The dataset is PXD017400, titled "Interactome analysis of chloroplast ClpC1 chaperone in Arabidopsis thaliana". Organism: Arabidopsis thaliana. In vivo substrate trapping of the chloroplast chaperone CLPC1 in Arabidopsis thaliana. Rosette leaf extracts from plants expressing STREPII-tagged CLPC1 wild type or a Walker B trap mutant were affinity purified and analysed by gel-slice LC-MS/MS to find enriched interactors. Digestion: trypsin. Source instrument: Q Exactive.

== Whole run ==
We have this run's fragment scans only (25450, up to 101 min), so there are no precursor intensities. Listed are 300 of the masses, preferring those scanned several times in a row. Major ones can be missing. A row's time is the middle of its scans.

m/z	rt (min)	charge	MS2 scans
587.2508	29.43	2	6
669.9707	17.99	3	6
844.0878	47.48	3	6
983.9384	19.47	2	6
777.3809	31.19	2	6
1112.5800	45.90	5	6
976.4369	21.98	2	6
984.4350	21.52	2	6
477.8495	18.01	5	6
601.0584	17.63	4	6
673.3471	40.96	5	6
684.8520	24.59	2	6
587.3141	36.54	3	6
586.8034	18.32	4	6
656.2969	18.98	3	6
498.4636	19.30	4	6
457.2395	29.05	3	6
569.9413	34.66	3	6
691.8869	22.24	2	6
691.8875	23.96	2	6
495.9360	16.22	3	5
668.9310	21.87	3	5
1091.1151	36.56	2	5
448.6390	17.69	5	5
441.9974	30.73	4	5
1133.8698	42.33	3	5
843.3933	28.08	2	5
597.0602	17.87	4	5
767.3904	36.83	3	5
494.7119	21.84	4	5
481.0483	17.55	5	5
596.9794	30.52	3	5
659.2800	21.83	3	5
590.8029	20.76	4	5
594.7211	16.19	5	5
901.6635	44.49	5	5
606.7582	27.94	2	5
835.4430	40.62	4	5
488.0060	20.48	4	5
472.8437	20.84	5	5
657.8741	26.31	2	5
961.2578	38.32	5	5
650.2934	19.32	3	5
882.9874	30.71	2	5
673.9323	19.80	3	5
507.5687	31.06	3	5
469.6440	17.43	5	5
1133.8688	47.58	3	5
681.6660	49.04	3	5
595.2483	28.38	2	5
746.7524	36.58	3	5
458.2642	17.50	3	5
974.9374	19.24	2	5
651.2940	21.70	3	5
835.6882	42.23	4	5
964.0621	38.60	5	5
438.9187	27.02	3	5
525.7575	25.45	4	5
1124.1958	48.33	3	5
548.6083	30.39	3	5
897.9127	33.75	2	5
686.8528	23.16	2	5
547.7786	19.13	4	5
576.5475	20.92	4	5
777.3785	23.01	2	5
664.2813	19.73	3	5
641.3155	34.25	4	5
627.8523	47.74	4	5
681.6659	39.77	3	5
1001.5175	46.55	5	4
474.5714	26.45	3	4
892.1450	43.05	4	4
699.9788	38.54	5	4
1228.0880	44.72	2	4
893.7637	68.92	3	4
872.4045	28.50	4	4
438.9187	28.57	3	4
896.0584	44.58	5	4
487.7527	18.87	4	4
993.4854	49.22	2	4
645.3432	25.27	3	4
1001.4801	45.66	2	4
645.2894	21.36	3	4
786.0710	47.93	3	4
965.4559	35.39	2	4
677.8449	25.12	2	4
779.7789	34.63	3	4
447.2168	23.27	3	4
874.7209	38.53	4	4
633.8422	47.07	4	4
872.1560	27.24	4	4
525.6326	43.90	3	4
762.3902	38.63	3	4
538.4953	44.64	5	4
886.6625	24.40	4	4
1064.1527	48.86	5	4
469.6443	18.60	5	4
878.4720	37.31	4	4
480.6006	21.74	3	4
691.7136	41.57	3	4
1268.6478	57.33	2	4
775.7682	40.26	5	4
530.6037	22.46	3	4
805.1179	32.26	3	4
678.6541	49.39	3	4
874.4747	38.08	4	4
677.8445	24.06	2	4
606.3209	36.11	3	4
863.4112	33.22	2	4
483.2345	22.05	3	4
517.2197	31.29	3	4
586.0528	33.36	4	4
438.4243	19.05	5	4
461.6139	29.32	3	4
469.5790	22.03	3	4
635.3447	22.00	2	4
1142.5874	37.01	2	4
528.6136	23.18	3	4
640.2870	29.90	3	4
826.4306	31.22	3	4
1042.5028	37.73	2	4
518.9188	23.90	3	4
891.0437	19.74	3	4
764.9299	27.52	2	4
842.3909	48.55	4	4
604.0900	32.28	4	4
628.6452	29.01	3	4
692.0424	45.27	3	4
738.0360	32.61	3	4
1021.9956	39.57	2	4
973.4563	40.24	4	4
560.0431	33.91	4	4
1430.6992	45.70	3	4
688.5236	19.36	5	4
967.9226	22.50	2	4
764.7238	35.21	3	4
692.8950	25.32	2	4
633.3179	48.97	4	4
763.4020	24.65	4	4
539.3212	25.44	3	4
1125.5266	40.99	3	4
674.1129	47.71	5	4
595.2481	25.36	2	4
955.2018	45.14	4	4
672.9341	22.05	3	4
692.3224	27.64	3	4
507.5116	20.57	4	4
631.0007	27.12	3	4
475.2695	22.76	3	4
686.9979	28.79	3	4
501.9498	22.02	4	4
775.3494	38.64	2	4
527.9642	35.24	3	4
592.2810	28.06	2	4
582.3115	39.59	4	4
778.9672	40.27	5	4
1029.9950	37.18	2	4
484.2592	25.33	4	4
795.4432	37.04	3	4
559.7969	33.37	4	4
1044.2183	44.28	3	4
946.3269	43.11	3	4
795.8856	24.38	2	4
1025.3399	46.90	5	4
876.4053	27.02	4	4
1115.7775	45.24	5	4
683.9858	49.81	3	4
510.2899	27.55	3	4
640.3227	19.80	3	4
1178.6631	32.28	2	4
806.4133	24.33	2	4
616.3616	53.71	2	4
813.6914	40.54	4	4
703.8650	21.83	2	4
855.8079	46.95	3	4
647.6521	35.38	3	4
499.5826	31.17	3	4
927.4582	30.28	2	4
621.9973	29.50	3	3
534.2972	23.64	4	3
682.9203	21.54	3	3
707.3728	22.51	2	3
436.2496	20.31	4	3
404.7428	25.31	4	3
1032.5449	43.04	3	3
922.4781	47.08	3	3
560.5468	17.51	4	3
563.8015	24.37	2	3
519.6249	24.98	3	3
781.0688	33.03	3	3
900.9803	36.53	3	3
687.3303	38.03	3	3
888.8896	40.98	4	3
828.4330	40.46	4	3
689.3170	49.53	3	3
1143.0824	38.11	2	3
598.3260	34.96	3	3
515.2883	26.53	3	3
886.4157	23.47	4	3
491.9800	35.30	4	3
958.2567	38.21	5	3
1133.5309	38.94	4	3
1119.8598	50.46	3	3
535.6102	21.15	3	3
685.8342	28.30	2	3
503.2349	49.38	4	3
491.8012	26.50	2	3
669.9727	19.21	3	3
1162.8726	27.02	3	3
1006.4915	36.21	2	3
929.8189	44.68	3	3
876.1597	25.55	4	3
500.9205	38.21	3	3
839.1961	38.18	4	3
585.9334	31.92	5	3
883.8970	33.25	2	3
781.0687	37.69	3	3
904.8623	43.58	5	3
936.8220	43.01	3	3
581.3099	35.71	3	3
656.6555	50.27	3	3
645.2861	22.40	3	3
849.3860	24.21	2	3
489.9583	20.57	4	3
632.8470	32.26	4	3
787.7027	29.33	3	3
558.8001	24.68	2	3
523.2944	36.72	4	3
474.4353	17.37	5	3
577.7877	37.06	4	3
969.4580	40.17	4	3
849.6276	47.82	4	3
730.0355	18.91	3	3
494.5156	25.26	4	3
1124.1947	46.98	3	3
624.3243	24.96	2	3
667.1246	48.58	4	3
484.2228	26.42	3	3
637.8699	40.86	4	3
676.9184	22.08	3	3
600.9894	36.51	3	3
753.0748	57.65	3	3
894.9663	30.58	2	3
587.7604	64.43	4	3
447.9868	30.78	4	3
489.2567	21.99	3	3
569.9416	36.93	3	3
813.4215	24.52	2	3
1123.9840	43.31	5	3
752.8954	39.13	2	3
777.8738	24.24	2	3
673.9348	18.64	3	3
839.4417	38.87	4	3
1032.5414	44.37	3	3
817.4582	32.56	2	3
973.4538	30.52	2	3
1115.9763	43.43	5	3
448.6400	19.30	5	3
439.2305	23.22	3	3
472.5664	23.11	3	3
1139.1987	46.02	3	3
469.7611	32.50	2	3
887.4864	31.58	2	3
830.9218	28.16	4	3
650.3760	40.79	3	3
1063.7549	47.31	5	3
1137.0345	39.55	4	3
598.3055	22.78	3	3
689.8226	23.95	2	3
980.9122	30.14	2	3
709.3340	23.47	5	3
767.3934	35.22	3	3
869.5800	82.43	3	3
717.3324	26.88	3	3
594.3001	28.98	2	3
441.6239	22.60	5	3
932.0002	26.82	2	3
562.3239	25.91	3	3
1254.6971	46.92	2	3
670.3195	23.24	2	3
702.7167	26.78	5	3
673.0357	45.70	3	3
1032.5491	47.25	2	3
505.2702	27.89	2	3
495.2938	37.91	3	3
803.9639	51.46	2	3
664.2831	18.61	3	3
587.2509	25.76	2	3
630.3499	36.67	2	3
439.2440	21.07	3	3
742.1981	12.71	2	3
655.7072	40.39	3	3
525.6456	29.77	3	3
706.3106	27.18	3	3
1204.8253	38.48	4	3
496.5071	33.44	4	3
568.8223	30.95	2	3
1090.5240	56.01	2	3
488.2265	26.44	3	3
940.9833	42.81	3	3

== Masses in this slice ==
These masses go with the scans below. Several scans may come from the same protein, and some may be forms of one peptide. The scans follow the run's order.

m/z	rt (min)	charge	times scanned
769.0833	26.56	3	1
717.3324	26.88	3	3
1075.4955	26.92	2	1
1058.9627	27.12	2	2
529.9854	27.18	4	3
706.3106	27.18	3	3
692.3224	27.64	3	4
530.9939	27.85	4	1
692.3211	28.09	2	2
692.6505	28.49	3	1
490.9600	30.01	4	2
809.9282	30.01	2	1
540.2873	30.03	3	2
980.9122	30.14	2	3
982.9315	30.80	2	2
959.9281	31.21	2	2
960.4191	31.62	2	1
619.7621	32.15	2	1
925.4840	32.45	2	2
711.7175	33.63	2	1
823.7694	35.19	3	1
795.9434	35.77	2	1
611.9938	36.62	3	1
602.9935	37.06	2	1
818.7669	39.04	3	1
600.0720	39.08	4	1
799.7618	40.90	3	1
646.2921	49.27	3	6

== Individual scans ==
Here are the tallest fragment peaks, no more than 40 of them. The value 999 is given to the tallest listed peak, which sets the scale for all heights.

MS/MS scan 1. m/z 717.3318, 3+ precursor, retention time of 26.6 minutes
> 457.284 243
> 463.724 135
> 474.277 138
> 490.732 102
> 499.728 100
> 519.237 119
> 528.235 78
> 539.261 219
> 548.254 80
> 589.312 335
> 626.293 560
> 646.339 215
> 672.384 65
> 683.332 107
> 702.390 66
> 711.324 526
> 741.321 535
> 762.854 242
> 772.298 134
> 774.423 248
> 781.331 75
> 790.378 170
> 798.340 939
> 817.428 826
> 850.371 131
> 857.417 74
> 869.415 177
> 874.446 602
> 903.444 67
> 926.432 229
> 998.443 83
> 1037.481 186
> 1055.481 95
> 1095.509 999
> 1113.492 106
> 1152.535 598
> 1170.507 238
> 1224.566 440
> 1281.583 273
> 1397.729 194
Fragment annotation: 539.261 [y4]; 626.293 [y5]; 741.321 [y6]; 926.432 [y7]; 463.724 [y7 2+]; 1055.481 [y8]; 528.235 [y8 2+]; 1170.507 [y9]; 781.331 [y12 2+]; 474.277 [b4]; 589.312 [b5]; 702.390 [b6]; 817.428 [b7]; 1095.509 [b9]; 548.254 [b9 2+]; 1224.566 [b10]; 762.854 [b12 2+]; 1037.481 [y8-H2O]; 519.237 [y8-H2O 2+]; 711.324 [p-H2O 3+]
Leading candidate: RIGFDLDYDEK[Carbamidomethyl]DSSYNR
How sure: 40%
Next best: RIGFDLDYDEKD[Carbamidomethyl]SSYNR 15%; RIGFDLDYDE[Carbamidomethyl]KDSSYNR 10%; none of these 35%
Localization is not certain.

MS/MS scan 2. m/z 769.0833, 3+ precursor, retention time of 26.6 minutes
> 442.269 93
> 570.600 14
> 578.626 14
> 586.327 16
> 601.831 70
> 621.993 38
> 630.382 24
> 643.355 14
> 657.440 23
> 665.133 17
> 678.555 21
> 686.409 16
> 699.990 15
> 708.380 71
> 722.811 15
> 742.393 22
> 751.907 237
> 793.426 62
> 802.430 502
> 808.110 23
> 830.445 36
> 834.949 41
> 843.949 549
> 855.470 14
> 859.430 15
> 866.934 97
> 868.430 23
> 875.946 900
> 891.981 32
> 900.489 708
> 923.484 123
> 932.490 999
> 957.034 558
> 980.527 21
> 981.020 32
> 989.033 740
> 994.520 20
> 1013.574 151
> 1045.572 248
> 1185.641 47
Fragment annotation: 630.382 [y5]; 601.831 [y11 2+]; 708.380 [y13 2+]; 751.907 [y14 2+]; 802.430 [y15 2+]; 875.946 [y16 2+]; 932.490 [y17 2+]; 989.033 [y18 2+]; 1045.572 [y19 2+]; 442.269 [b4]; 742.393 [y6-NH3]; 855.470 [y7-NH3]; 1185.641 [y11-NH3]; 793.426 [y15-H2O 2+]; 843.949 [y16-CH4SO 2+]; 866.934 [y16-H2O 2+]; 900.489 [y17-CH4SO 2+]; 923.484 [y17-H2O 2+]; 957.034 [y18-CH4SO 2+]; 980.527 [y18-NH3 2+]; 1013.574 [y19-CH4SO 2+]; 981.020 [y18-NH3 2+ iso1]
Leading candidate: NTLLIM[Oxidation]TSNVGSSVIEK[Carbamidomethyl]GGRR
How sure: 30%
Next best: none of these 70%

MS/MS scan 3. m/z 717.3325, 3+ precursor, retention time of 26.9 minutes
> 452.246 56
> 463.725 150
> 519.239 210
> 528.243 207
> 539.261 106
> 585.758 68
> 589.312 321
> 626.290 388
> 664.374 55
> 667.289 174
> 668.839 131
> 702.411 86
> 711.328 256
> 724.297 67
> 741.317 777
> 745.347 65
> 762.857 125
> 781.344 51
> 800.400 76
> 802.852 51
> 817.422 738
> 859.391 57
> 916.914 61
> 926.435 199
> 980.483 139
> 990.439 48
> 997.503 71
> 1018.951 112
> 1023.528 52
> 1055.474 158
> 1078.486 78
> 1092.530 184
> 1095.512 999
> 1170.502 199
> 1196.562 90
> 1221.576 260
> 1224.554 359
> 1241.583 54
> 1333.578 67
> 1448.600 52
Fragment annotation: 539.261 [y4]; 626.290 [y5]; 741.317 [y6]; 926.435 [y7]; 463.725 [y7 2+]; 1055.474 [y8]; 528.243 [y8 2+]; 1170.502 [y9]; 585.758 [y9 2+]; 1333.578 [y10]; 667.289 [y10 2+]; 1448.600 [y11]; 781.344 [y12 2+]; 589.312 [b5]; 817.422 [b7]; 980.483 [b8]; 1095.512 [b9]; 1224.554 [b10]; 762.857 [b12 2+]; 724.297 [y6-NH3]; 519.239 [y8-H2O 2+]; 800.400 [b7-NH3]; 1078.486 [b9-NH3]; 1196.562 [a10]; 711.328 [p-H2O 3+]
Leading candidate: RIGFDLDYDEK[Carbamidomethyl]DSSYNR
How sure: 90%

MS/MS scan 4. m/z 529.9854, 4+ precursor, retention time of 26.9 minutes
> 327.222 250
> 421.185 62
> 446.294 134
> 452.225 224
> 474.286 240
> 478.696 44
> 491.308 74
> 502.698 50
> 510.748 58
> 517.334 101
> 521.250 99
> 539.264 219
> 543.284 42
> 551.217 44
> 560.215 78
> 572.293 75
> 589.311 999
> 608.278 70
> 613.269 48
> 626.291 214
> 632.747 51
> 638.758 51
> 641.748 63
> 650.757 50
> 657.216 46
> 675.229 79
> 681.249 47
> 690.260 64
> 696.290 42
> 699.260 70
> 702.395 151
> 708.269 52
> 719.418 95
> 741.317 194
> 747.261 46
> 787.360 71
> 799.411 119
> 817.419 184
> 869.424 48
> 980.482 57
Against scan 3, this peptide measures about 33.06 Da lighter. Shared peaks include that scan's b5, b7, b8, y4, y5 and y6. Moved by the same mass, divided by the ion's charge: scan 3's y10 2+ to 650.757.
Fragment annotation: 452.225 [y3]; 539.264 [y4]; 626.291 [y5]; 741.317 [y6]; 869.424 [y7]; 650.757 [y10 2+]; 708.269 [y11 2+]; 474.286 [b4]; 589.311 [b5]; 702.395 [b6]; 817.419 [b7]; 980.482 [b8]; 521.250 [y4-H2O]; 608.278 [y5-H2O]; 560.215 [y9-H2O 2+]; 641.748 [y10-H2O 2+]; 699.260 [y11-H2O 2+]; 799.411 [b7-H2O]
Leading candidate: RIGFDLDYDEKDSSYNR + an aluminium ion in place of three protons (+23.958 Da) (site open)
How sure: 90%

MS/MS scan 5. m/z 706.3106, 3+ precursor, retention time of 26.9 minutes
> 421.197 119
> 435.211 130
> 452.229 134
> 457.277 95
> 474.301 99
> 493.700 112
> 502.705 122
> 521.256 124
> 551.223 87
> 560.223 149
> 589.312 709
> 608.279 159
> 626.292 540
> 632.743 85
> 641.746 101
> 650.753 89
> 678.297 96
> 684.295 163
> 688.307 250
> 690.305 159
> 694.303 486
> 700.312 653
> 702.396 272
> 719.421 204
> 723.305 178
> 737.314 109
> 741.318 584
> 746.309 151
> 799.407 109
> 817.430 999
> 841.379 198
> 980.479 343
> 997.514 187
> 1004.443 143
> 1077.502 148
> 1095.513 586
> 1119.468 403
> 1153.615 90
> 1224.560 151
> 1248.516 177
Same neutral mass as scan 4, at another charge and at about the same time. A modification may sit on another residue here, which would move the fragments between the two sites. Shared peaks include scan 4's b5, b6, b7, b8, y3, y5, y6 and y10 2+.
Fragment annotation: 452.229 [y3]; 626.292 [y5]; 741.318 [y6]; 435.211 [y7 2+]; 650.753 [y10 2+]; 589.312 [b5]; 702.396 [b6]; 817.430 [b7]; 980.479 [b8]; 1095.513 [b9]; 1248.516 [b10]; 608.279 [y5-H2O]; 723.305 [y6-H2O]; 502.705 [y8-H2O 2+]; 560.223 [y9-H2O 2+]; 641.746 [y10-H2O 2+]; 799.407 [b7-H2O]; 1077.502 [b9-H2O]; 737.314 [b12-H2O 2+]; 700.312 [p-H2O 3+]
Leading candidate: RIGFDLDYDEKDSSYNR + an aluminium ion in place of three protons (+23.958 Da) (site open)
How sure: 90%

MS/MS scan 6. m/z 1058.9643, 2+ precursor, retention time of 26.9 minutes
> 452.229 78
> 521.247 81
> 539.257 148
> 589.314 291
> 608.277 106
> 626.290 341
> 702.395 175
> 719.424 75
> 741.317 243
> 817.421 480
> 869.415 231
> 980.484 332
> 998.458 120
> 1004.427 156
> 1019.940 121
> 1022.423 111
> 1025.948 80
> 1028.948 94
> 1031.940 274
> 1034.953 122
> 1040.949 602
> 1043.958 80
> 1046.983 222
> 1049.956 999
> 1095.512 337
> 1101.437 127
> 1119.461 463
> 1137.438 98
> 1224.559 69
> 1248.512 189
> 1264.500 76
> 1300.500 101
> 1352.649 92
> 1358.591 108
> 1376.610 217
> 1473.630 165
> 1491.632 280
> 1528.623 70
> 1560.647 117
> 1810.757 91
Same neutral mass as scan 4, in a different charge state and at about the same time. Shared peaks include scan 4's b6, b7, b8, y3, y4, y5, y6 and y7.
Fragment annotation: 452.229 [y3]; 539.257 [y4]; 626.290 [y5]; 741.317 [y6]; 869.415 [y7]; 998.458 [y8]; 1137.438 [y9]; 1300.500 [y10]; 1528.623 [y12]; 589.314 [b5]; 702.395 [b6]; 817.421 [b7]; 980.484 [b8]; 1119.461 [b9]; 1248.512 [b10]; 1376.610 [b11]; 1491.632 [b12]; 521.247 [y4-H2O]; 608.277 [y5-H2O]; 1358.591 [b11-H2O]; 1473.630 [b12-H2O]; 1560.647 [b13-H2O]; 1810.757 [b15-H2O]; 1049.956 [p-H2O 2+]
Leading candidate: RIGFDLDYDEKDSSYNR with an aluminium ion in place of three protons (+23.958 Da); the site is not settled
How sure: 90%

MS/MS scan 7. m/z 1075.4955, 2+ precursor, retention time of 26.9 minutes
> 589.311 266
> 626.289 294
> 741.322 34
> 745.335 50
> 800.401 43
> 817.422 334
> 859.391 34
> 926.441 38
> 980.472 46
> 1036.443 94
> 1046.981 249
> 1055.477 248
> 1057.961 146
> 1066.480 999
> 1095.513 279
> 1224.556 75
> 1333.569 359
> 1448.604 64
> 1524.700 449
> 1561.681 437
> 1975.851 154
The same neutral mass as scan 3, at another charge and at about the same time. The peaks in common include scan 3's b9, b10, y5, y6, y7, y8, y10 and y11.
Fragment annotation: 626.289 [y5]; 741.322 [y6]; 926.441 [y7]; 1055.477 [y8]; 1333.569 [y10]; 1448.604 [y11]; 1561.681 [y12]; 589.311 [b5]; 817.422 [b7]; 1095.513 [b9]; 1224.556 [b10]; 1524.700 [b12]; 800.401 [b7-NH3]
Leading candidate: RIGFDLDYDEK[Carbamidomethyl]DSSYNR
How sure: 65%
Next best: RIGFDLDYDEKD[Carbamidomethyl]SSYNR 10%; none of these 25%
Localization is not certain.

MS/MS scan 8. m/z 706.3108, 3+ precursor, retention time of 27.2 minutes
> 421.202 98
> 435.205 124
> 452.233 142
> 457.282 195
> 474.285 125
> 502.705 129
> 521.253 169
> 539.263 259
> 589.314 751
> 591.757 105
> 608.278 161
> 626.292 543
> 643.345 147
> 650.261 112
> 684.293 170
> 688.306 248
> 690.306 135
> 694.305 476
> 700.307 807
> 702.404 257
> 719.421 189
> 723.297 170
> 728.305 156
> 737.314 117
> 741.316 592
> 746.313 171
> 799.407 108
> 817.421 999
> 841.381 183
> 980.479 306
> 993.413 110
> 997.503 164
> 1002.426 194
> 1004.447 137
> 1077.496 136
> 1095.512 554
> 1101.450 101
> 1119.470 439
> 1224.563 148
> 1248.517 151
The same precursor as scan 5 and at about the same time. A modification may sit on another residue here, which would move the fragments between the two sites. Recurring here: that scan's b6, b7, b8, b10, y3, y5, y6 and y7 2+.
Fragment annotation: 452.233 [y3]; 539.263 [y4]; 626.292 [y5]; 741.316 [y6]; 435.205 [y7 2+]; 474.285 [b4]; 589.314 [b5]; 702.404 [b6]; 817.421 [b7]; 980.479 [b8]; 1119.470 [b9]; 1248.517 [b10]; 746.313 [b12 2+]; 521.253 [y4-H2O]; 608.278 [y5-H2O]; 723.297 [y6-H2O]; 799.407 [b7-H2O]; 1101.450 [b9-H2O]; 737.314 [b12-H2O 2+]; 700.307 [p-H2O 3+]
Leading candidate: RIGFDLDYDEKDSSYNR with an aluminium ion in place of three protons (+23.958 Da) (unlocalised)
How sure: 90%

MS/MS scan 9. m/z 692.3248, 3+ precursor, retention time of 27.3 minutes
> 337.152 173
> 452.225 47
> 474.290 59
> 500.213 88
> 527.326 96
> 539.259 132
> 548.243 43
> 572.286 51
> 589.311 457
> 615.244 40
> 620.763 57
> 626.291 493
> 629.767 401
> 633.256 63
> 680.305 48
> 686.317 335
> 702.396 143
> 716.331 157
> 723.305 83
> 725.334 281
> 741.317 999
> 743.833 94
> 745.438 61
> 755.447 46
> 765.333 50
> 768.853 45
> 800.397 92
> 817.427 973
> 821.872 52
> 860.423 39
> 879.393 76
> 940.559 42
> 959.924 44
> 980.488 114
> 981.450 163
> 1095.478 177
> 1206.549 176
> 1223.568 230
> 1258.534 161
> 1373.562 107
Against scan 3, this peptide measures about 75.02 Da lighter. Shared peaks include that scan's b5, b7, b8, y4, y5 and y6. Shifted by that mass, divided by the ion's charge: that scan's b12 2+ to 725.334, y9 to 1095.478, y9 2+ to 548.243, y10 to 1258.534, y10 2+ to 629.767.
Fragment annotation: 452.225 [y3]; 539.259 [y4]; 626.291 [y5]; 741.317 [y6]; 1095.478 [y9]; 548.243 [y9 2+]; 1258.534 [y10]; 629.767 [y10 2+]; 1373.562 [y11]; 743.833 [y12 2+]; 959.924 [y16 2+]; 474.290 [b4]; 589.311 [b5]; 702.396 [b6]; 817.427 [b7]; 980.488 [b8]; 1206.549 [b10]; 725.334 [b12 2+]; 768.853 [b13 2+]; 723.305 [y6-H2O]; 620.763 [y10-H2O 2+]; 572.286 [b5-NH3]; 800.397 [b7-NH3]; 716.331 [b12-H2O 2+]; 686.317 [p-H2O 3+]
Leading candidate: RIGFDLDYD[Dehydrated]EKDSSYNR
How sure: 55%
Next best: RIGFDLDYDE[Dehydrated]KDSSYNR 30%
Localization is not certain.

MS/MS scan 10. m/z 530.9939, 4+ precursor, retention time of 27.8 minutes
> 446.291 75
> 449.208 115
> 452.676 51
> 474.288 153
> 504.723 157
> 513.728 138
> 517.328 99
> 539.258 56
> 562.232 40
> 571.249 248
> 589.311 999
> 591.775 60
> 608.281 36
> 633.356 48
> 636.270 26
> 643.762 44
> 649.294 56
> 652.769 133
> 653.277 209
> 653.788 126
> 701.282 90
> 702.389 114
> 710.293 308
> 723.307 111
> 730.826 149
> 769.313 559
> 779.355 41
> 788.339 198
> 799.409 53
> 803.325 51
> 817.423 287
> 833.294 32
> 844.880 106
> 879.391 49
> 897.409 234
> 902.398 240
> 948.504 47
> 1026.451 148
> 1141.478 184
Relative to scan 3, this peptide measures about 29.03 Da lighter. The peaks in common include that scan's b5, b7 and y4. Moved by the same mass, divided by the ion's charge: scan 3's y7 to 897.409, y7 2+ to 449.208, y8 to 1026.451, y8 2+ to 513.728, y9 to 1141.478.
Fragment annotation: 539.258 [y4]; 769.313 [y6]; 897.409 [y7]; 449.208 [y7 2+]; 1026.451 [y8]; 513.728 [y8 2+]; 1141.478 [y9]; 652.769 [y10 2+]; 710.293 [y11 2+]; 474.288 [b4]; 589.311 [b5]; 702.389 [b6]; 817.423 [b7]; 636.270 [y5-H2O]; 879.391 [y7-H2O]; 504.723 [y8-H2O 2+]; 562.232 [y9-H2O 2+]; 701.282 [y11-H2O 2+]; 799.409 [b7-H2O]; 446.291 [a4]; 653.277 [y10 2+ iso1]
Leading candidate: RIGFDLDYDEKDS[Formyl]SYNR
How sure: 80%
Next best: RIGFDLDYDEKDSS[Formyl]YNR 5%; none of these 15%
Localization is not certain.

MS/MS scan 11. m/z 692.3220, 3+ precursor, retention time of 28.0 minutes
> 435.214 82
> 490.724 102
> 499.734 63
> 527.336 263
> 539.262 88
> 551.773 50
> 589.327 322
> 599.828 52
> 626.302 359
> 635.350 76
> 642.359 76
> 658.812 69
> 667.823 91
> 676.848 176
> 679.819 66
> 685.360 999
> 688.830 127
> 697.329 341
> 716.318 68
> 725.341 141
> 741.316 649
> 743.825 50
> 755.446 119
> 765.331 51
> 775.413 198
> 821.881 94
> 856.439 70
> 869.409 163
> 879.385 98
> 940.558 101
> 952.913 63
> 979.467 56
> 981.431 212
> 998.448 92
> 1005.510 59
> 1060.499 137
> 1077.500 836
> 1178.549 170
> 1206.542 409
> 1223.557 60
Fragment annotation: 539.262 [y4]; 741.316 [y6]; 869.409 [y7]; 435.214 [y7 2+]; 998.448 [y8]; 499.734 [y8 2+]; 743.825 [y12 2+]; 1077.500 [b9]; 1206.542 [b10]; 667.823 [b11 2+]; 725.341 [b12 2+]; 981.431 [y8-NH3]; 490.724 [y8-H2O 2+]; 685.360 [b6-NH3]; 658.812 [b11-H2O 2+]; 1178.549 [a10]
Leading candidate: RIGFDLD[Dehydrated]YDEKDSSYNR
How sure: 20%
Next best: RIGFDLDYD[Dehydrated]EKDSSYNR 20%; none of these 60%
Localization is not certain.

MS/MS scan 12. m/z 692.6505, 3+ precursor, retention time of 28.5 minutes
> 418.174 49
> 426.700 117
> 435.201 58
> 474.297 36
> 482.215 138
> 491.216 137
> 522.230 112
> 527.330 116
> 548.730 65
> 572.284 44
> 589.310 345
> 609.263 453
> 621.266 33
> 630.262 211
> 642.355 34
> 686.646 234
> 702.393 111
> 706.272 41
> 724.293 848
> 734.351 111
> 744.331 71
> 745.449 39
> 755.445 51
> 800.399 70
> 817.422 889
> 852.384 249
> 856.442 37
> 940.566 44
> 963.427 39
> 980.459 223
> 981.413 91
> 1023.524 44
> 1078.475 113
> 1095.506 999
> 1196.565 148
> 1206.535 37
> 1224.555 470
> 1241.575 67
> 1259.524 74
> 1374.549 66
Against scan 3, this peptide measures about 74.05 Da lighter. Shared peaks include that scan's b5, b7, b9 and b10. Shifted by that mass, divided by the ion's charge: scan 3's y7 to 852.384, y7 2+ to 426.700, y8 to 981.413, y8 2+ to 491.216, y9 2+ to 548.730.
Fragment annotation: 435.201 [y3]; 522.230 [y4]; 609.263 [y5]; 724.293 [y6]; 852.384 [y7]; 426.700 [y7 2+]; 981.413 [y8]; 491.216 [y8 2+]; 548.730 [y9 2+]; 1259.524 [y10]; 630.262 [y10 2+]; 1374.549 [y11]; 744.331 [y12 2+]; 589.310 [b5]; 702.393 [b6]; 817.422 [b7]; 1095.506 [b9]; 1224.555 [b10]; 734.351 [b12 2+]; 418.174 [y3-NH3]; 706.272 [y6-H2O]; 963.427 [y8-H2O]; 482.215 [y8-H2O 2+]; 621.266 [y10-H2O 2+]; 572.284 [b5-NH3]; 800.399 [b7-NH3]; 1078.475 [b9-NH3]; 1206.535 [b10-H2O]; 1196.565 [a10]; 686.646 [p-H2O 3+]
Leading candidate: RIGFDLDYDEKDSSYN[Ammonia-loss]R
How sure: 70%
Next best: none of these 30%

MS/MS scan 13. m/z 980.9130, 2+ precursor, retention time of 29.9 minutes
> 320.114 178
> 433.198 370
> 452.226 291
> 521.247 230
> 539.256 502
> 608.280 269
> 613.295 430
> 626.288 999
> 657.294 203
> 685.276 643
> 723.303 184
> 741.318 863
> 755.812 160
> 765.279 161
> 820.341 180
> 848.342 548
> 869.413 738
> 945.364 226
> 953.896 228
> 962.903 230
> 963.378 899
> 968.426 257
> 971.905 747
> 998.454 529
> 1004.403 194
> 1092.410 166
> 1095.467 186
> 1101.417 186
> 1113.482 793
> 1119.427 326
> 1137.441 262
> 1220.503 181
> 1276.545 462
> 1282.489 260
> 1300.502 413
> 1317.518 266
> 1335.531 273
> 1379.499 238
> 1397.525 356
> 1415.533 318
Against scan 5, the neutral mass is about 156.10 Da lighter. Shared peaks include that scan's y3, y5 and y6. Shifted by that mass: scan 5's b10 to 1092.410 (b9 here).
Fragment annotation: 452.226 [y3]; 539.256 [y4]; 626.288 [y5]; 741.318 [y6]; 869.413 [y7]; 998.454 [y8]; 1113.482 [y9]; 1276.545 [y10]; 1415.533 [y11]; 685.276 [b6]; 848.342 [b7]; 1092.410 [b9]; 1220.503 [b10]; 1335.531 [b11]; 521.247 [y4-H2O]; 608.280 [y5-H2O]; 723.303 [y6-H2O]; 1095.467 [y9-H2O]; 1397.525 [y11-H2O]; 755.812 [y12-H2O 2+]; 945.364 [b8-H2O]; 1317.518 [b11-H2O]; 820.341 [a7]; 971.905 [p-H2O 2+]
Leading candidate: IGFDLDYDEKDSSYNR with an aluminium ion in place of three protons (+23.958 Da); the site is not settled
How sure: 90%

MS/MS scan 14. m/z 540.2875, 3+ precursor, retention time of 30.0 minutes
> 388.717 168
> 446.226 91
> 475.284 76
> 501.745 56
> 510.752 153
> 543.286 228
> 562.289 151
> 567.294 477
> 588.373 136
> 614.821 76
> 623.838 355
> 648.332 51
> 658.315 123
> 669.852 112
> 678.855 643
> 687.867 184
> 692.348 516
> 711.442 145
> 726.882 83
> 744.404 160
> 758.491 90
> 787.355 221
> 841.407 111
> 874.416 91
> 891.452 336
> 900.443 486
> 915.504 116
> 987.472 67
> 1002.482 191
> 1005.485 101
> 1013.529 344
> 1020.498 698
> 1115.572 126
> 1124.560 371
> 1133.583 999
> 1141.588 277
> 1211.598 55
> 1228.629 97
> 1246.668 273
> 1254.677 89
Fragment annotation: 388.717 [y7 2+]; 891.452 [y8]; 446.226 [y8 2+]; 1020.498 [y9]; 510.752 [y9 2+]; 1133.583 [y10]; 567.294 [y10 2+]; 1246.668 [y11]; 623.838 [y11 2+]; 687.867 [y12 2+]; 744.404 [y13 2+]; 900.443 [b8]; 1002.482 [y9-H2O]; 501.745 [y9-H2O 2+]; 1115.572 [y10-H2O]; 678.855 [y12-H2O 2+]
Leading candidate: MLQILEDGRLTDSK
How sure: 99%

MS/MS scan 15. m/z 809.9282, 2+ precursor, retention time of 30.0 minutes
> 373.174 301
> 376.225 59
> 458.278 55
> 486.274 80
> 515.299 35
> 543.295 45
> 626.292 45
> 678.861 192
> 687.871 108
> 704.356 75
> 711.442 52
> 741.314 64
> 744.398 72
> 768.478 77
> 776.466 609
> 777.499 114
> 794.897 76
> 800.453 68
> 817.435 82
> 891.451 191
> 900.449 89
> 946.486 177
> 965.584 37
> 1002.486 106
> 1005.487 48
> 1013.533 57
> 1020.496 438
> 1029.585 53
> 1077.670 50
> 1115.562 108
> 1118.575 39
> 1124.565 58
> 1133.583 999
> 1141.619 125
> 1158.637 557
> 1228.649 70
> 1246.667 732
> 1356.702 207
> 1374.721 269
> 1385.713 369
Same neutral mass as scan 14, in a different charge state and at about the same time. The peaks in common include scan 14's b8, y8, y9, y10, y11, y12 2+ and y13 2+.
Fragment annotation: 891.451 [y8]; 1020.496 [y9]; 1133.583 [y10]; 1246.667 [y11]; 1374.721 [y12]; 687.871 [y12 2+]; 744.398 [y13 2+]; 486.274 [b4]; 900.449 [b8]; 1385.713 [b12]; 1002.486 [y9-H2O]; 1115.562 [y10-H2O]; 1228.649 [y11-H2O]; 1356.702 [y12-H2O]; 678.861 [y12-H2O 2+]; 458.278 [a4]
Leading candidate: MLQILEDGRLTDSK
How sure: 99%

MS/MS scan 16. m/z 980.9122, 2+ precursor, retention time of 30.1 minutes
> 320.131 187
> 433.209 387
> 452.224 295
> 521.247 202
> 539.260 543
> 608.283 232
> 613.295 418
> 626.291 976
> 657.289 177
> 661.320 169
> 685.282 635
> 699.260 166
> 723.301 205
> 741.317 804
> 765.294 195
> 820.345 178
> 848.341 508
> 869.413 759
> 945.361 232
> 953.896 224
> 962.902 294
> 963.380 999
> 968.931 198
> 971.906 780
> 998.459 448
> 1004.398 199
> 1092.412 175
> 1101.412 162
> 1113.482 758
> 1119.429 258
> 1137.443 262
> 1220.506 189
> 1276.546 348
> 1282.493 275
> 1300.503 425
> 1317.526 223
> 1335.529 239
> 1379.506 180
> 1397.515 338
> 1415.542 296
Same precursor as scan 13 and at about the same time. The peaks in common include scan 13's y4, y5, y6, y7, y8, y9, y10 and y11.
Fragment annotation: 452.224 [y3]; 539.260 [y4]; 626.291 [y5]; 741.317 [y6]; 869.413 [y7]; 998.459 [y8]; 1113.482 [y9]; 1276.546 [y10]; 1415.542 [y11]; 433.209 [b4]; 685.282 [b6]; 848.341 [b7]; 1092.412 [b9]; 1220.506 [b10]; 1335.529 [b11]; 521.247 [y4-H2O]; 608.283 [y5-H2O]; 723.301 [y6-H2O]; 1397.515 [y11-H2O]; 699.260 [y11-H2O 2+]; 945.361 [b8-H2O]; 1317.526 [b11-H2O]; 820.345 [a7]; 971.906 [p-H2O 2+]
Leading candidate: IGFDLDYDEKDSSYNR and an aluminium ion in place of three protons (+23.958 Da), position not fixed by the fragments
How sure: 90%

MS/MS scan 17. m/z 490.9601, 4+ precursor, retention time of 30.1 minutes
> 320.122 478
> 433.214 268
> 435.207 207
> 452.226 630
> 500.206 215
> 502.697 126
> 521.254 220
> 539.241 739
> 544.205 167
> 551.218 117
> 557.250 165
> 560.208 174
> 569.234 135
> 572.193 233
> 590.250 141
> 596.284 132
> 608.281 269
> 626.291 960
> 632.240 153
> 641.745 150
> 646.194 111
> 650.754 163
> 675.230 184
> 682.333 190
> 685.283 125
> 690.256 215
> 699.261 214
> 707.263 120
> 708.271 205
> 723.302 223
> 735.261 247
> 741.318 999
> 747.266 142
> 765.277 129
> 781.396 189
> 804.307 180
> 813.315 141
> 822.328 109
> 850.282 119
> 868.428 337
Same neutral mass as scan 13, at another charge and at about the same time. A modification may sit on another residue here, which would move the fragments between the two sites. The peaks in common include that scan's y3, y5 and y6.
Fragment annotation: 452.226 [y3]; 626.291 [y5]; 741.318 [y6]; 435.207 [y7 2+]; 569.234 [y9 2+]; 650.754 [y10 2+]; 708.271 [y11 2+]; 822.328 [y13 2+]; 433.214 [b4]; 521.254 [y4-H2O]; 608.281 [y5-H2O]; 723.302 [y6-H2O]; 641.745 [y10-H2O 2+]; 699.261 [y11-H2O 2+]; 813.315 [y13-H2O 2+]; 320.122 [internal GFD]
Leading candidate: IGFDLDYDEKDSSYNR + an aluminium ion in place of three protons (+23.958 Da) (site open)
How sure: 90%

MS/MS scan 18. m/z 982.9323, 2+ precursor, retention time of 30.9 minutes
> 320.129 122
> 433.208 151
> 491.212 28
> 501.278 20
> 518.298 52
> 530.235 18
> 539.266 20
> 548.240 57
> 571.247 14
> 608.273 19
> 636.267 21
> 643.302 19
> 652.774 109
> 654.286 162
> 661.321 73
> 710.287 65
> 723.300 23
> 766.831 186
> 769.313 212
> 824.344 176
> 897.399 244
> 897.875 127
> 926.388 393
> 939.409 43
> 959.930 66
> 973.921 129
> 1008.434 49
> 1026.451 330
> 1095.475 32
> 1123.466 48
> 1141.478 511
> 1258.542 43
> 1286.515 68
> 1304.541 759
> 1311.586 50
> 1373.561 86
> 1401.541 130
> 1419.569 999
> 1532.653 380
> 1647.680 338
Relative to scan 17, this peptide measures about 4.04 Da heavier. Shared peaks include that scan's b4. Shifted by that mass, divided by the ion's charge: scan 17's y9 2+ to 571.247, y10 2+ to 652.774, y11 2+ to 710.287, y13 2+ to 824.344.
Fragment annotation: 654.286 [y5]; 769.313 [y6]; 1026.451 [y8]; 1141.478 [y9]; 571.247 [y9 2+]; 1304.541 [y10]; 652.774 [y10 2+]; 1419.569 [y11]; 710.287 [y11 2+]; 1532.653 [y12]; 766.831 [y12 2+]; 1647.680 [y13]; 824.344 [y13 2+]; 897.875 [y14 2+]; 926.388 [y15 2+]; 433.208 [b4]; 661.321 [b6]; 939.409 [b8]; 1311.586 [b11]; 1008.434 [y8-H2O]; 1123.466 [y9-H2O]; 973.921 [p-H2O 2+]; 491.212 [internal FDLD]
Leading candidate: IGFDLDYDEKDS[Formyl]SYNR
How sure: 70%
Next best: IGFDLDYDEKDSS[Formyl]YNR 15%
Localization is not certain.

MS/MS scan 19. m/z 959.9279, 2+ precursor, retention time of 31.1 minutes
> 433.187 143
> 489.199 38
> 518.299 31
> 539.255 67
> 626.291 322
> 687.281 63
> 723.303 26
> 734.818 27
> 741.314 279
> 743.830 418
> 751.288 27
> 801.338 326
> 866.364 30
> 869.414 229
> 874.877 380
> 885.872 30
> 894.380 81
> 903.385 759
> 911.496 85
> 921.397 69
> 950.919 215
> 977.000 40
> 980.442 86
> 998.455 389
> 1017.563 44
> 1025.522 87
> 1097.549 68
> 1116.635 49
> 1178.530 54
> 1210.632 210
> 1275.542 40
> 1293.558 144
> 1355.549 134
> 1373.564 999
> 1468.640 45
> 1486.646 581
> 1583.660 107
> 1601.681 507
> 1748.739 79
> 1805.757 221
Fragment annotation: 539.255 [y4]; 626.291 [y5]; 741.314 [y6]; 869.414 [y7]; 998.455 [y8]; 1373.564 [y11]; 687.281 [y11 2+]; 1486.646 [y12]; 743.830 [y12 2+]; 1601.681 [y13]; 801.338 [y13 2+]; 1748.739 [y14]; 874.877 [y14 2+]; 1805.757 [y15]; 903.385 [y15 2+]; 921.397 [b8]; 1178.530 [b10]; 1293.558 [b11]; 723.303 [y6-H2O]; 980.442 [y8-H2O]; 1355.549 [y11-H2O]; 1468.640 [y12-H2O]; 734.818 [y12-H2O 2+]; 1583.660 [y13-H2O]; 866.364 [y14-NH3 2+]; 894.380 [y15-H2O 2+]; 1275.542 [b11-H2O]; 950.919 [p-H2O 2+]; 489.199 [internal DLD[Dehydrated]Y]
Leading candidate: IGFDLD[Dehydrated]YDEKDSSYNR
How sure: 45%
Next best: IGFDLDYD[Dehydrated]EKDSSYNR 45%
Localization is not certain.

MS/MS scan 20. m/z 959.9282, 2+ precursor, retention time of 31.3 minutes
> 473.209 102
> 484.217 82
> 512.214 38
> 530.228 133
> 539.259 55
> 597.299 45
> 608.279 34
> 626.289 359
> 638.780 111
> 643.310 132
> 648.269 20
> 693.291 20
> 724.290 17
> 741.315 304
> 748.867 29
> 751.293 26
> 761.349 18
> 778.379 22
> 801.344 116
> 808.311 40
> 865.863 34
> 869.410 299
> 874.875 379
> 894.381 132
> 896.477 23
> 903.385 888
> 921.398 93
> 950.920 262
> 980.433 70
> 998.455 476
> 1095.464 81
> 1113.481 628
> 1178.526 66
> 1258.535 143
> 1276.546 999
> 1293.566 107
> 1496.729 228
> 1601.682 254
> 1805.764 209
Fragment annotation: 539.259 [y4]; 626.289 [y5]; 741.315 [y6]; 869.410 [y7]; 998.455 [y8]; 1113.481 [y9]; 1276.546 [y10]; 638.780 [y10 2+]; 1601.682 [y13]; 801.344 [y13 2+]; 874.875 [y14 2+]; 1805.764 [y15]; 903.385 [y15 2+]; 643.310 [b6]; 921.398 [b8]; 1293.566 [b11]; 608.279 [y5-H2O]; 724.290 [y6-NH3]; 1095.464 [y9-H2O]; 1258.535 [y10-H2O]; 865.863 [y14-H2O 2+]; 894.381 [y15-H2O 2+]; 950.920 [p-H2O 2+]
Leading candidate: IGFD[Dehydrated]LDYDEKDSSYNR
How sure: 40%
Next best: IGFDLD[Dehydrated]YDEKDSSYNR 40%; none of these 20%
Localization is not certain.

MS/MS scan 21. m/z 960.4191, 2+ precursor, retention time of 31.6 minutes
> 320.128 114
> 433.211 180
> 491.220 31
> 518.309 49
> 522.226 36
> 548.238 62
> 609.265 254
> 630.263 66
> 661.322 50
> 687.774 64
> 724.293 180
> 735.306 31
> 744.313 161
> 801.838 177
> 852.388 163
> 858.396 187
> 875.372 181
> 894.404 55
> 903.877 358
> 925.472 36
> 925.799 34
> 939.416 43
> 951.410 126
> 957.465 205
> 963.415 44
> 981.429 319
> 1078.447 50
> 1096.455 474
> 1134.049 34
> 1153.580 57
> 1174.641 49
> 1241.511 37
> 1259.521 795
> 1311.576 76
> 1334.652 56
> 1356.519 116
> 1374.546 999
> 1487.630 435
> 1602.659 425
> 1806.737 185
Compared with scan 17, the neutral mass is about 40.99 Da lighter. Recurring here: that scan's b4. Shifted by that mass, divided by the ion's charge: that scan's y10 2+ to 630.263, y11 2+ to 687.774, y13 2+ to 801.838.
Fragment annotation: 522.226 [y4]; 609.265 [y5]; 724.293 [y6]; 852.388 [y7]; 981.429 [y8]; 491.220 [y8 2+]; 1096.455 [y9]; 1259.521 [y10]; 630.263 [y10 2+]; 1374.546 [y11]; 687.774 [y11 2+]; 1487.630 [y12]; 744.313 [y12 2+]; 1602.659 [y13]; 801.838 [y13 2+]; 875.372 [y14 2+]; 1806.737 [y15]; 903.877 [y15 2+]; 433.211 [b4]; 661.322 [b6]; 939.416 [b8]; 1311.576 [b11]; 963.415 [y8-H2O]; 1078.447 [y9-H2O]; 1241.511 [y10-H2O]; 1356.519 [y11-H2O]; 735.306 [y12-H2O 2+]; 951.410 [p-H2O 2+]
Leading candidate: IGFDLDYDEKDSSYN[Ammonia-loss]R
How sure: 70%
Next best: none of these 30%

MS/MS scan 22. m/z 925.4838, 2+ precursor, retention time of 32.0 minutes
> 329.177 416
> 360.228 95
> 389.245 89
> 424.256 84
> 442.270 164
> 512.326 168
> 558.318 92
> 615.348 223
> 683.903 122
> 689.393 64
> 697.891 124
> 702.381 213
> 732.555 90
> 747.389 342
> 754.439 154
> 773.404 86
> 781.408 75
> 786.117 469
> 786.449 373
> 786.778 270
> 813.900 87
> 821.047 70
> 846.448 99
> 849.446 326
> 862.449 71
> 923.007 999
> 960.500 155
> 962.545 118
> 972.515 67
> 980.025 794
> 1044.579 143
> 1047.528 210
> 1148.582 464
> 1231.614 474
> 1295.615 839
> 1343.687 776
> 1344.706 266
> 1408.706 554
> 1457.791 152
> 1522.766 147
Fragment annotation: 389.245 [y3]; 747.389 [y7]; 846.448 [y8]; 960.500 [y9]; 1047.528 [y10]; 1148.582 [y11]; 1295.615 [y12]; 1408.706 [y13]; 329.177 [b3]; 442.270 [b4]; 702.381 [b6]; 558.318 [y5-NH3]; 1231.614 [y12-CH4SO]; 1344.706 [y13-CH4SO]; 1457.791 [y14-CH4SO]; 424.256 [b4-H2O]
Leading candidate: NTLLIM[Oxidation]TSNVGS[Formyl]SVIEK
How sure: 45%
Next best: NTLLIM[Oxidation]TSNVGSS[Formyl]VIEK 40%; none of these 15%
Localization is not certain.

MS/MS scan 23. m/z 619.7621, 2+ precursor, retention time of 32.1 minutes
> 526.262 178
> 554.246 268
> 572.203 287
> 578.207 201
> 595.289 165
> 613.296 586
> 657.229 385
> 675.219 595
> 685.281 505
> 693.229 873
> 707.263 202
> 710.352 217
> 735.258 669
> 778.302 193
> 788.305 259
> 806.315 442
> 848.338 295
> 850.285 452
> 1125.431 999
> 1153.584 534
Relative to scan 16, the neutral mass is about 722.30 Da lighter. The peaks in common include scan 16's b6 and b7. Moved by the same mass: that scan's y10 to 554.246 (y4 here), y11 to 693.229 (y5 here).
Fragment annotation: 554.246 [y4]; 693.229 [y5]; 806.315 [y6]; 1125.431 [y9]; 685.281 [b6]; 848.338 [b7]; 675.219 [y5-H2O]; 788.305 [y6-H2O]
Leading candidate: IGFDLDYDEK, carrying an aluminium ion in place of three protons (+23.958 Da) at an undetermined site
How sure: 90%

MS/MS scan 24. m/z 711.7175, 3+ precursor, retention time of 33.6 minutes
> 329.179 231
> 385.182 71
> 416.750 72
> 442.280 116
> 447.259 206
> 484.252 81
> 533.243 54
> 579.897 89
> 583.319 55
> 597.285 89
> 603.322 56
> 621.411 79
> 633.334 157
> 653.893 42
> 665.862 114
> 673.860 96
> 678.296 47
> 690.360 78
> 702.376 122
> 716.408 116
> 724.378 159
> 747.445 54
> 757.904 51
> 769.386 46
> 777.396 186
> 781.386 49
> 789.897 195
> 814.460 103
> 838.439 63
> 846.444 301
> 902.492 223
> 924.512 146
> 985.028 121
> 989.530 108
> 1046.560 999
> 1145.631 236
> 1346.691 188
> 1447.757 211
Fragment annotation: 603.322 [y5]; 716.408 [y6]; 902.492 [y8]; 989.530 [y9]; 1046.560 [y10]; 1145.631 [y11]; 1346.691 [y13]; 673.860 [y13 2+]; 1447.757 [y14]; 724.378 [y14 2+]; 789.897 [y15 2+]; 846.444 [y16 2+]; 329.179 [b3]; 781.386 [y15-NH3 2+]
Leading candidate: NTLLIMTSNVGSSVIEK[Carbamidomethyl]GGR
How sure: 50%
Next best: NTLLIMTSNVGSSVIE[Carbamidomethyl]KGGR 20%; none of these 30%
Localization is not certain.

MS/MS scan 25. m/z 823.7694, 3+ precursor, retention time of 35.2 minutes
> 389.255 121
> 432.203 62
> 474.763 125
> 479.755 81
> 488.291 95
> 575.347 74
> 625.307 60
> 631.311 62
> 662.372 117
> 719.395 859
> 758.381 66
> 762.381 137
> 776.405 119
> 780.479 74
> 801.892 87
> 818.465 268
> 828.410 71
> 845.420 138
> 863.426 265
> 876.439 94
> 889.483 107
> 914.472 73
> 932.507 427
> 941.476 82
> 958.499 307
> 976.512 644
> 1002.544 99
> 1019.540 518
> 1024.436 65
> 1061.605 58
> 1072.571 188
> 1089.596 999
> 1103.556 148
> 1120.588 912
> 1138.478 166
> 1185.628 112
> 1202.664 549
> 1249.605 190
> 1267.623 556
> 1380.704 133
Fragment annotation: 575.347 [y5]; 662.372 [y6]; 719.395 [y7]; 818.465 [y8]; 932.507 [y9]; 1019.540 [y10]; 1120.588 [y11]; 1267.623 [y12]; 1380.704 [y13]; 762.381 [b6]; 863.426 [b7]; 976.512 [b8]; 1089.596 [b9]; 1103.556 [y11-NH3]; 1249.605 [y12-H2O]; 625.307 [y12-H2O 2+]; 631.311 [b5-NH3]; 845.420 [b7-H2O]; 958.499 [b8-H2O]; 479.755 [b8-H2O 2+]; 1072.571 [b9-NH3]; 1061.605 [a9]
Leading candidate: TVDFK[Carbamidomethyl]NTLLIM[Oxidation]TSNVGSSVIEK
How sure: 45%
Next best: TVD[Carbamidomethyl]FKNTLLIM[Oxidation]TSNVGSSVIEK 15%; [Carbamidomethyl]-TVDFKNTLLIM[Oxidation]TSNVGSSVIEK 10%; none of these 30%
Localization is not certain.

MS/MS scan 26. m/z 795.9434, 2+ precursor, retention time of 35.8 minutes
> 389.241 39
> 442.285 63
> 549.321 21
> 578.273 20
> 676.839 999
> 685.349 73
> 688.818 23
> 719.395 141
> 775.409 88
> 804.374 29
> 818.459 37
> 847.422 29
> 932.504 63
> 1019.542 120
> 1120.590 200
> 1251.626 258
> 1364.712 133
Fragment annotation: 389.241 [y3]; 719.395 [y7]; 818.459 [y8]; 932.504 [y9]; 1019.542 [y10]; 1120.590 [y11]; 1251.626 [y12]; 1364.712 [y13]
Leading candidate: LLIMTSNVGSSVIEK
How sure: 99%

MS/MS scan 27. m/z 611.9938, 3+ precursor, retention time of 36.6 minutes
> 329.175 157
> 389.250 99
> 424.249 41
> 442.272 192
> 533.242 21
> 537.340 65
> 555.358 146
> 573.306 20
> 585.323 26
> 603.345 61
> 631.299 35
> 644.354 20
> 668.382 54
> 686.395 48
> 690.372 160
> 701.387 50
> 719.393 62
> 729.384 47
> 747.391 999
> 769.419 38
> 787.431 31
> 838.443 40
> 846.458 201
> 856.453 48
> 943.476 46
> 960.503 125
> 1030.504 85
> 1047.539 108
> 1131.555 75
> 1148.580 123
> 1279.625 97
Fragment annotation: 603.345 [y5]; 690.372 [y6]; 747.391 [y7]; 846.458 [y8]; 960.503 [y9]; 1047.539 [y10]; 1148.580 [y11]; 1279.625 [y12]; 442.272 [b4]; 555.358 [b5]; 686.395 [b6]; 787.431 [b7]; 585.323 [y5-H2O]; 729.384 [y7-H2O]; 943.476 [y9-NH3]; 1030.504 [y10-NH3]; 1131.555 [y11-NH3]; 537.340 [b5-H2O]; 668.382 [b6-H2O]; 769.419 [b7-H2O]; 856.453 [b8-H2O]
Leading candidate: NTLLIMTSNVGSS[Formyl]VIEK
How sure: 80%
Next best: NTLLIMTSNVGS[Formyl]SVIEK 10%; none of these 10%
Localization is not certain.

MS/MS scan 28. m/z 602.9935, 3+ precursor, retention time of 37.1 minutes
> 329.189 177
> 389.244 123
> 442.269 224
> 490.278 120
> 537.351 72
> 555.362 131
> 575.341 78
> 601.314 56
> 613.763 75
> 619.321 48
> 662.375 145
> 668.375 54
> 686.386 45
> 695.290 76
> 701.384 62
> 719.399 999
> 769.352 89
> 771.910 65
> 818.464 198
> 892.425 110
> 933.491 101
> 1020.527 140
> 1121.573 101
Relative to scan 26, this peptide measures about 216.09 Da heavier. Recurring here: scan 26's y3, y7 and y8.
Fragment annotation: 389.244 [y3]; 575.341 [y5]; 662.375 [y6]; 719.399 [y7]; 818.464 [y8]; 933.491 [y9]; 1020.527 [y10]; 1121.573 [y11]; 442.269 [b4]; 686.386 [b6]; 701.384 [y7-H2O]; 668.375 [b6-H2O]
Leading candidate: NTLLIMTSN[Deamidated]VGSSVIEK
How sure: 90%

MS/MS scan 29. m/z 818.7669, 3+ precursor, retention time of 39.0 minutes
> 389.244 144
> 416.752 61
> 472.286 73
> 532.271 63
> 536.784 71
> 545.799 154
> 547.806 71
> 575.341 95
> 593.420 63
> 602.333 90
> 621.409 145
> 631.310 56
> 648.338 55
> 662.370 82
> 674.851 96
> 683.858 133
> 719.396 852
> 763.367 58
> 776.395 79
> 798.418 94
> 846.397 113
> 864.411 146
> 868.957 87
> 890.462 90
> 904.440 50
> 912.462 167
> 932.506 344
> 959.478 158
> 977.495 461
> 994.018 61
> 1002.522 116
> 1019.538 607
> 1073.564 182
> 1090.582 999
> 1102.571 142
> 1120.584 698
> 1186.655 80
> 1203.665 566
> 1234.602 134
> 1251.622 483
Relative to scan 26, the neutral mass is about 863.41 Da heavier. Shared peaks include scan 26's y3, y7, y9, y10, y11 and y12.
Fragment annotation: 389.244 [y3]; 575.341 [y5]; 662.370 [y6]; 719.396 [y7]; 932.506 [y9]; 1019.538 [y10]; 1120.584 [y11]; 1251.622 [y12]; 763.367 [b6]; 864.411 [b7]; 977.495 [b8]; 1090.582 [b9]; 545.799 [b9 2+]; 1203.665 [b10]; 602.333 [b10 2+]; 1002.522 [y10-NH3]; 1102.571 [y11-H2O]; 1234.602 [y12-NH3]; 631.310 [b5-H2O]; 846.397 [b7-H2O]; 959.478 [b8-H2O]; 1073.564 [b9-NH3]; 536.784 [b9-H2O 2+]
Leading candidate: TVDFK[Carboxymethyl]NTLLIMTSNVGSSVIEK
How sure: 65%
Next best: none of these 35%

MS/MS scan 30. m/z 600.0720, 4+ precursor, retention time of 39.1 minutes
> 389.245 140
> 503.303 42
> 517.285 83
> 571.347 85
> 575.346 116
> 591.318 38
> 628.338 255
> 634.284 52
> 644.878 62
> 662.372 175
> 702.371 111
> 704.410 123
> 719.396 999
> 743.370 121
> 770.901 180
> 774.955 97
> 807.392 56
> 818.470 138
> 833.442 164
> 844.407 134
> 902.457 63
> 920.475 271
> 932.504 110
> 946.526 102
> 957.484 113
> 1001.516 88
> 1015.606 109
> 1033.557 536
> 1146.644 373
Relative to scan 28, the neutral mass is about 590.30 Da heavier. Recurring here: scan 28's y3, y5, y6, y7 and y8.
Fragment annotation: 389.245 [y3]; 575.346 [y5]; 662.372 [y6]; 719.396 [y7]; 818.470 [y8]; 932.504 [y9]; 591.318 [b5]; 807.392 [b7]; 920.475 [b8]; 1033.557 [b9]; 517.285 [b9 2+]; 1146.644 [b10]; 702.371 [y7-NH3]; 1001.516 [y10-H2O]; 902.457 [b8-H2O]
Leading candidate: TVDFKN[Deamidated]TLLIMTSNVGSSVIEK
How sure: 90%

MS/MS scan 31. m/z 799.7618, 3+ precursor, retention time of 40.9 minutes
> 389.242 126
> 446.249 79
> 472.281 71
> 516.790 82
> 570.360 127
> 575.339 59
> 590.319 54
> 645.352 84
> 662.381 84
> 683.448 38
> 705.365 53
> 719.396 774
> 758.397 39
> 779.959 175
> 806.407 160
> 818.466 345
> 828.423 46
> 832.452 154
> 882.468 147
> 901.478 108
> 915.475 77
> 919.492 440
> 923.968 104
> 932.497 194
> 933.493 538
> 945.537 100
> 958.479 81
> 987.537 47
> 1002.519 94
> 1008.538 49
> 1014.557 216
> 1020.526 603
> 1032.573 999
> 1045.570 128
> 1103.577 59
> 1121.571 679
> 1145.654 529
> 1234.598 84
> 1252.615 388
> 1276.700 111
Same neutral mass as scan 30, in a different charge state, but 2 min later. A modification may sit on another residue here, which would move the fragments between the two sites. Recurring here: that scan's y3, y5, y6, y7 and y8.
Fragment annotation: 389.242 [y3]; 575.339 [y5]; 662.381 [y6]; 719.396 [y7]; 818.466 [y8]; 933.493 [y9]; 1020.526 [y10]; 1121.571 [y11]; 1252.615 [y12]; 705.365 [b6]; 806.407 [b7]; 919.492 [b8]; 1032.573 [b9]; 516.790 [b9 2+]; 1145.654 [b10]; 1276.700 [b11]; 645.352 [y6-NH3]; 915.475 [y9-H2O]; 1002.519 [y10-H2O]; 1103.577 [y11-H2O]; 1234.598 [y12-H2O]; 901.478 [b8-H2O]; 1014.557 [b9-H2O]
Leading candidate: TVDFKNTLLIMTSN[Deamidated]VGSSVIEK
How sure: 98%

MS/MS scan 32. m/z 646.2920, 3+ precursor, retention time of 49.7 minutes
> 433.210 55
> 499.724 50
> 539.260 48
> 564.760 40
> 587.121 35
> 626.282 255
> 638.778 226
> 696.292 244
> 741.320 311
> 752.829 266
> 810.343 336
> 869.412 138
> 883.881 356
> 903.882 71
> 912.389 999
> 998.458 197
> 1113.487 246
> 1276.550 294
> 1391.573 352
Against scan 16, this peptide measures about 23.96 Da lighter. The peaks in common include scan 16's b4, y4, y5, y6, y7, y8, y9 and y10. Shifted by that mass: that scan's y11 to 1391.573.
Fragment annotation: 539.260 [y4]; 626.282 [y5]; 741.320 [y6]; 869.412 [y7]; 998.458 [y8]; 1113.487 [y9]; 1276.550 [y10]; 638.778 [y10 2+]; 1391.573 [y11]; 696.292 [y11 2+]; 752.829 [y12 2+]; 810.343 [y13 2+]; 883.881 [y14 2+]; 912.389 [y15 2+]; 433.210 [b4]; 903.882 [y15-NH3 2+]
Leading candidate: IGFDLDYDEKDSSYNR
How sure: 99%

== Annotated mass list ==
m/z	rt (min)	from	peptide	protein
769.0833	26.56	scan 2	NTLLIM[Oxidation]TSNVGSSVIEK[Carbamidomethyl]GGRR (only a guess)	CLPC1 (or a close relative), if the peptide is right
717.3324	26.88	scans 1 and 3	RIGFDLDYDEK[Carbamidomethyl]DSSYNR	CLPC1
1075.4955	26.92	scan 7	RIGFDLDYDEK[Carbamidomethyl]DSSYNR (uncertain)	CLPC1, if the peptide is right
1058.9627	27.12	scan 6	RIGFDLDYDEKDSSYNR, carrying an aluminium ion in place of three protons (+23.958 Da) at an undetermined site	CLPC1
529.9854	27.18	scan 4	RIGFDLDYDEKDSSYNR, carrying an aluminium ion in place of three protons (+23.958 Da) at an undetermined site	CLPC1
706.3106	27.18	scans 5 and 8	RIGFDLDYDEKDSSYNR, carrying an aluminium ion in place of three protons (+23.958 Da) at an undetermined site	CLPC1
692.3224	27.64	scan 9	RIGFDLDYD[Dehydrated]EKDSSYNR (site uncertain)	CLPC1
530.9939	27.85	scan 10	RIGFDLDYDEKDS[Formyl]SYNR (site uncertain)	CLPC1
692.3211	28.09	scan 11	RIGFDLD[Dehydrated]YDEKDSSYNR (only a guess)	CLPC1, if the peptide is right
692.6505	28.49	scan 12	RIGFDLDYDEKDSSYN[Ammonia-loss]R (uncertain)	CLPC1, if the peptide is right
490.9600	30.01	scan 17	IGFDLDYDEKDSSYNR with an aluminium ion in place of three protons (+23.958 Da) (unlocalised)	CLPC1
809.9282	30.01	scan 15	MLQILEDGRLTDSK	CLPC1 (or a close relative)
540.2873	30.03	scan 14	MLQILEDGRLTDSK	CLPC1 (or a close relative)
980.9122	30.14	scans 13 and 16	IGFDLDYDEKDSSYNR and an aluminium ion in place of three protons (+23.958 Da), position not fixed by the fragments	CLPC1
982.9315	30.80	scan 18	IGFDLDYDEKDS[Formyl]SYNR (site uncertain)	CLPC1
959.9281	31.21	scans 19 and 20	IGFDLD[Dehydrated]YDEKDSSYNR (site uncertain)	CLPC1
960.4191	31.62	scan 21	IGFDLDYDEKDSSYN[Ammonia-loss]R (uncertain)	CLPC1, if the peptide is right
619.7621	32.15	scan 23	IGFDLDYDEK with an aluminium ion in place of three protons (+23.958 Da) (unlocalised)	CLPC1
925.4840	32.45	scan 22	NTLLIM[Oxidation]TSNVGS[Formyl]SVIEK (site uncertain)	CLPC1 (or a close relative)
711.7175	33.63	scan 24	NTLLIMTSNVGSSVIEK[Carbamidomethyl]GGR (uncertain)	CLPC1 (or a close relative), if the peptide is right
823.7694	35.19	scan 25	TVDFK[Carbamidomethyl]NTLLIM[Oxidation]TSNVGSSVIEK (only a guess)	CLPC1 (or a close relative), if the peptide is right
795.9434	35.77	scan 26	LLIMTSNVGSSVIEK	CLPC1 (or a close relative)
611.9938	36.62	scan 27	NTLLIMTSNVGSS[Formyl]VIEK (site uncertain)	CLPC1 (or a close relative)
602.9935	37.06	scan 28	NTLLIMTSN[Deamidated]VGSSVIEK	CLPC1 (or a close relative)
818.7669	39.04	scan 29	TVDFK[Carboxymethyl]NTLLIMTSNVGSSVIEK (uncertain)	CLPC1 (or a close relative), if the peptide is right
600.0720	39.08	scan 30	TVDFKN[Deamidated]TLLIMTSNVGSSVIEK	CLPC1 (or a close relative)
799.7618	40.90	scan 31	TVDFKNTLLIMTSN[Deamidated]VGSSVIEK	CLPC1 (or a close relative)
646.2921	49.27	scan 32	IGFDLDYDEKDSSYNR	CLPC1

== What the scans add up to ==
- Scans 3, 4, 5, 6, 8, 9, 10, 13, 14, 15, 16, 17, 18, 19, 20, 22, 23, 26, 27, 28, 30, 31 and 32: 7 peptides of Chaperone protein ClpC1, chloroplastic (CLPC1, Q9FI56). These scans cover residues 730-743, 746-767 and 771-787 of its 929 residues. 4 of the peptides could also come from a close relative. Scans 1, 2, 7, 11, 12, 21, 24, 25 and 29 may belong here too.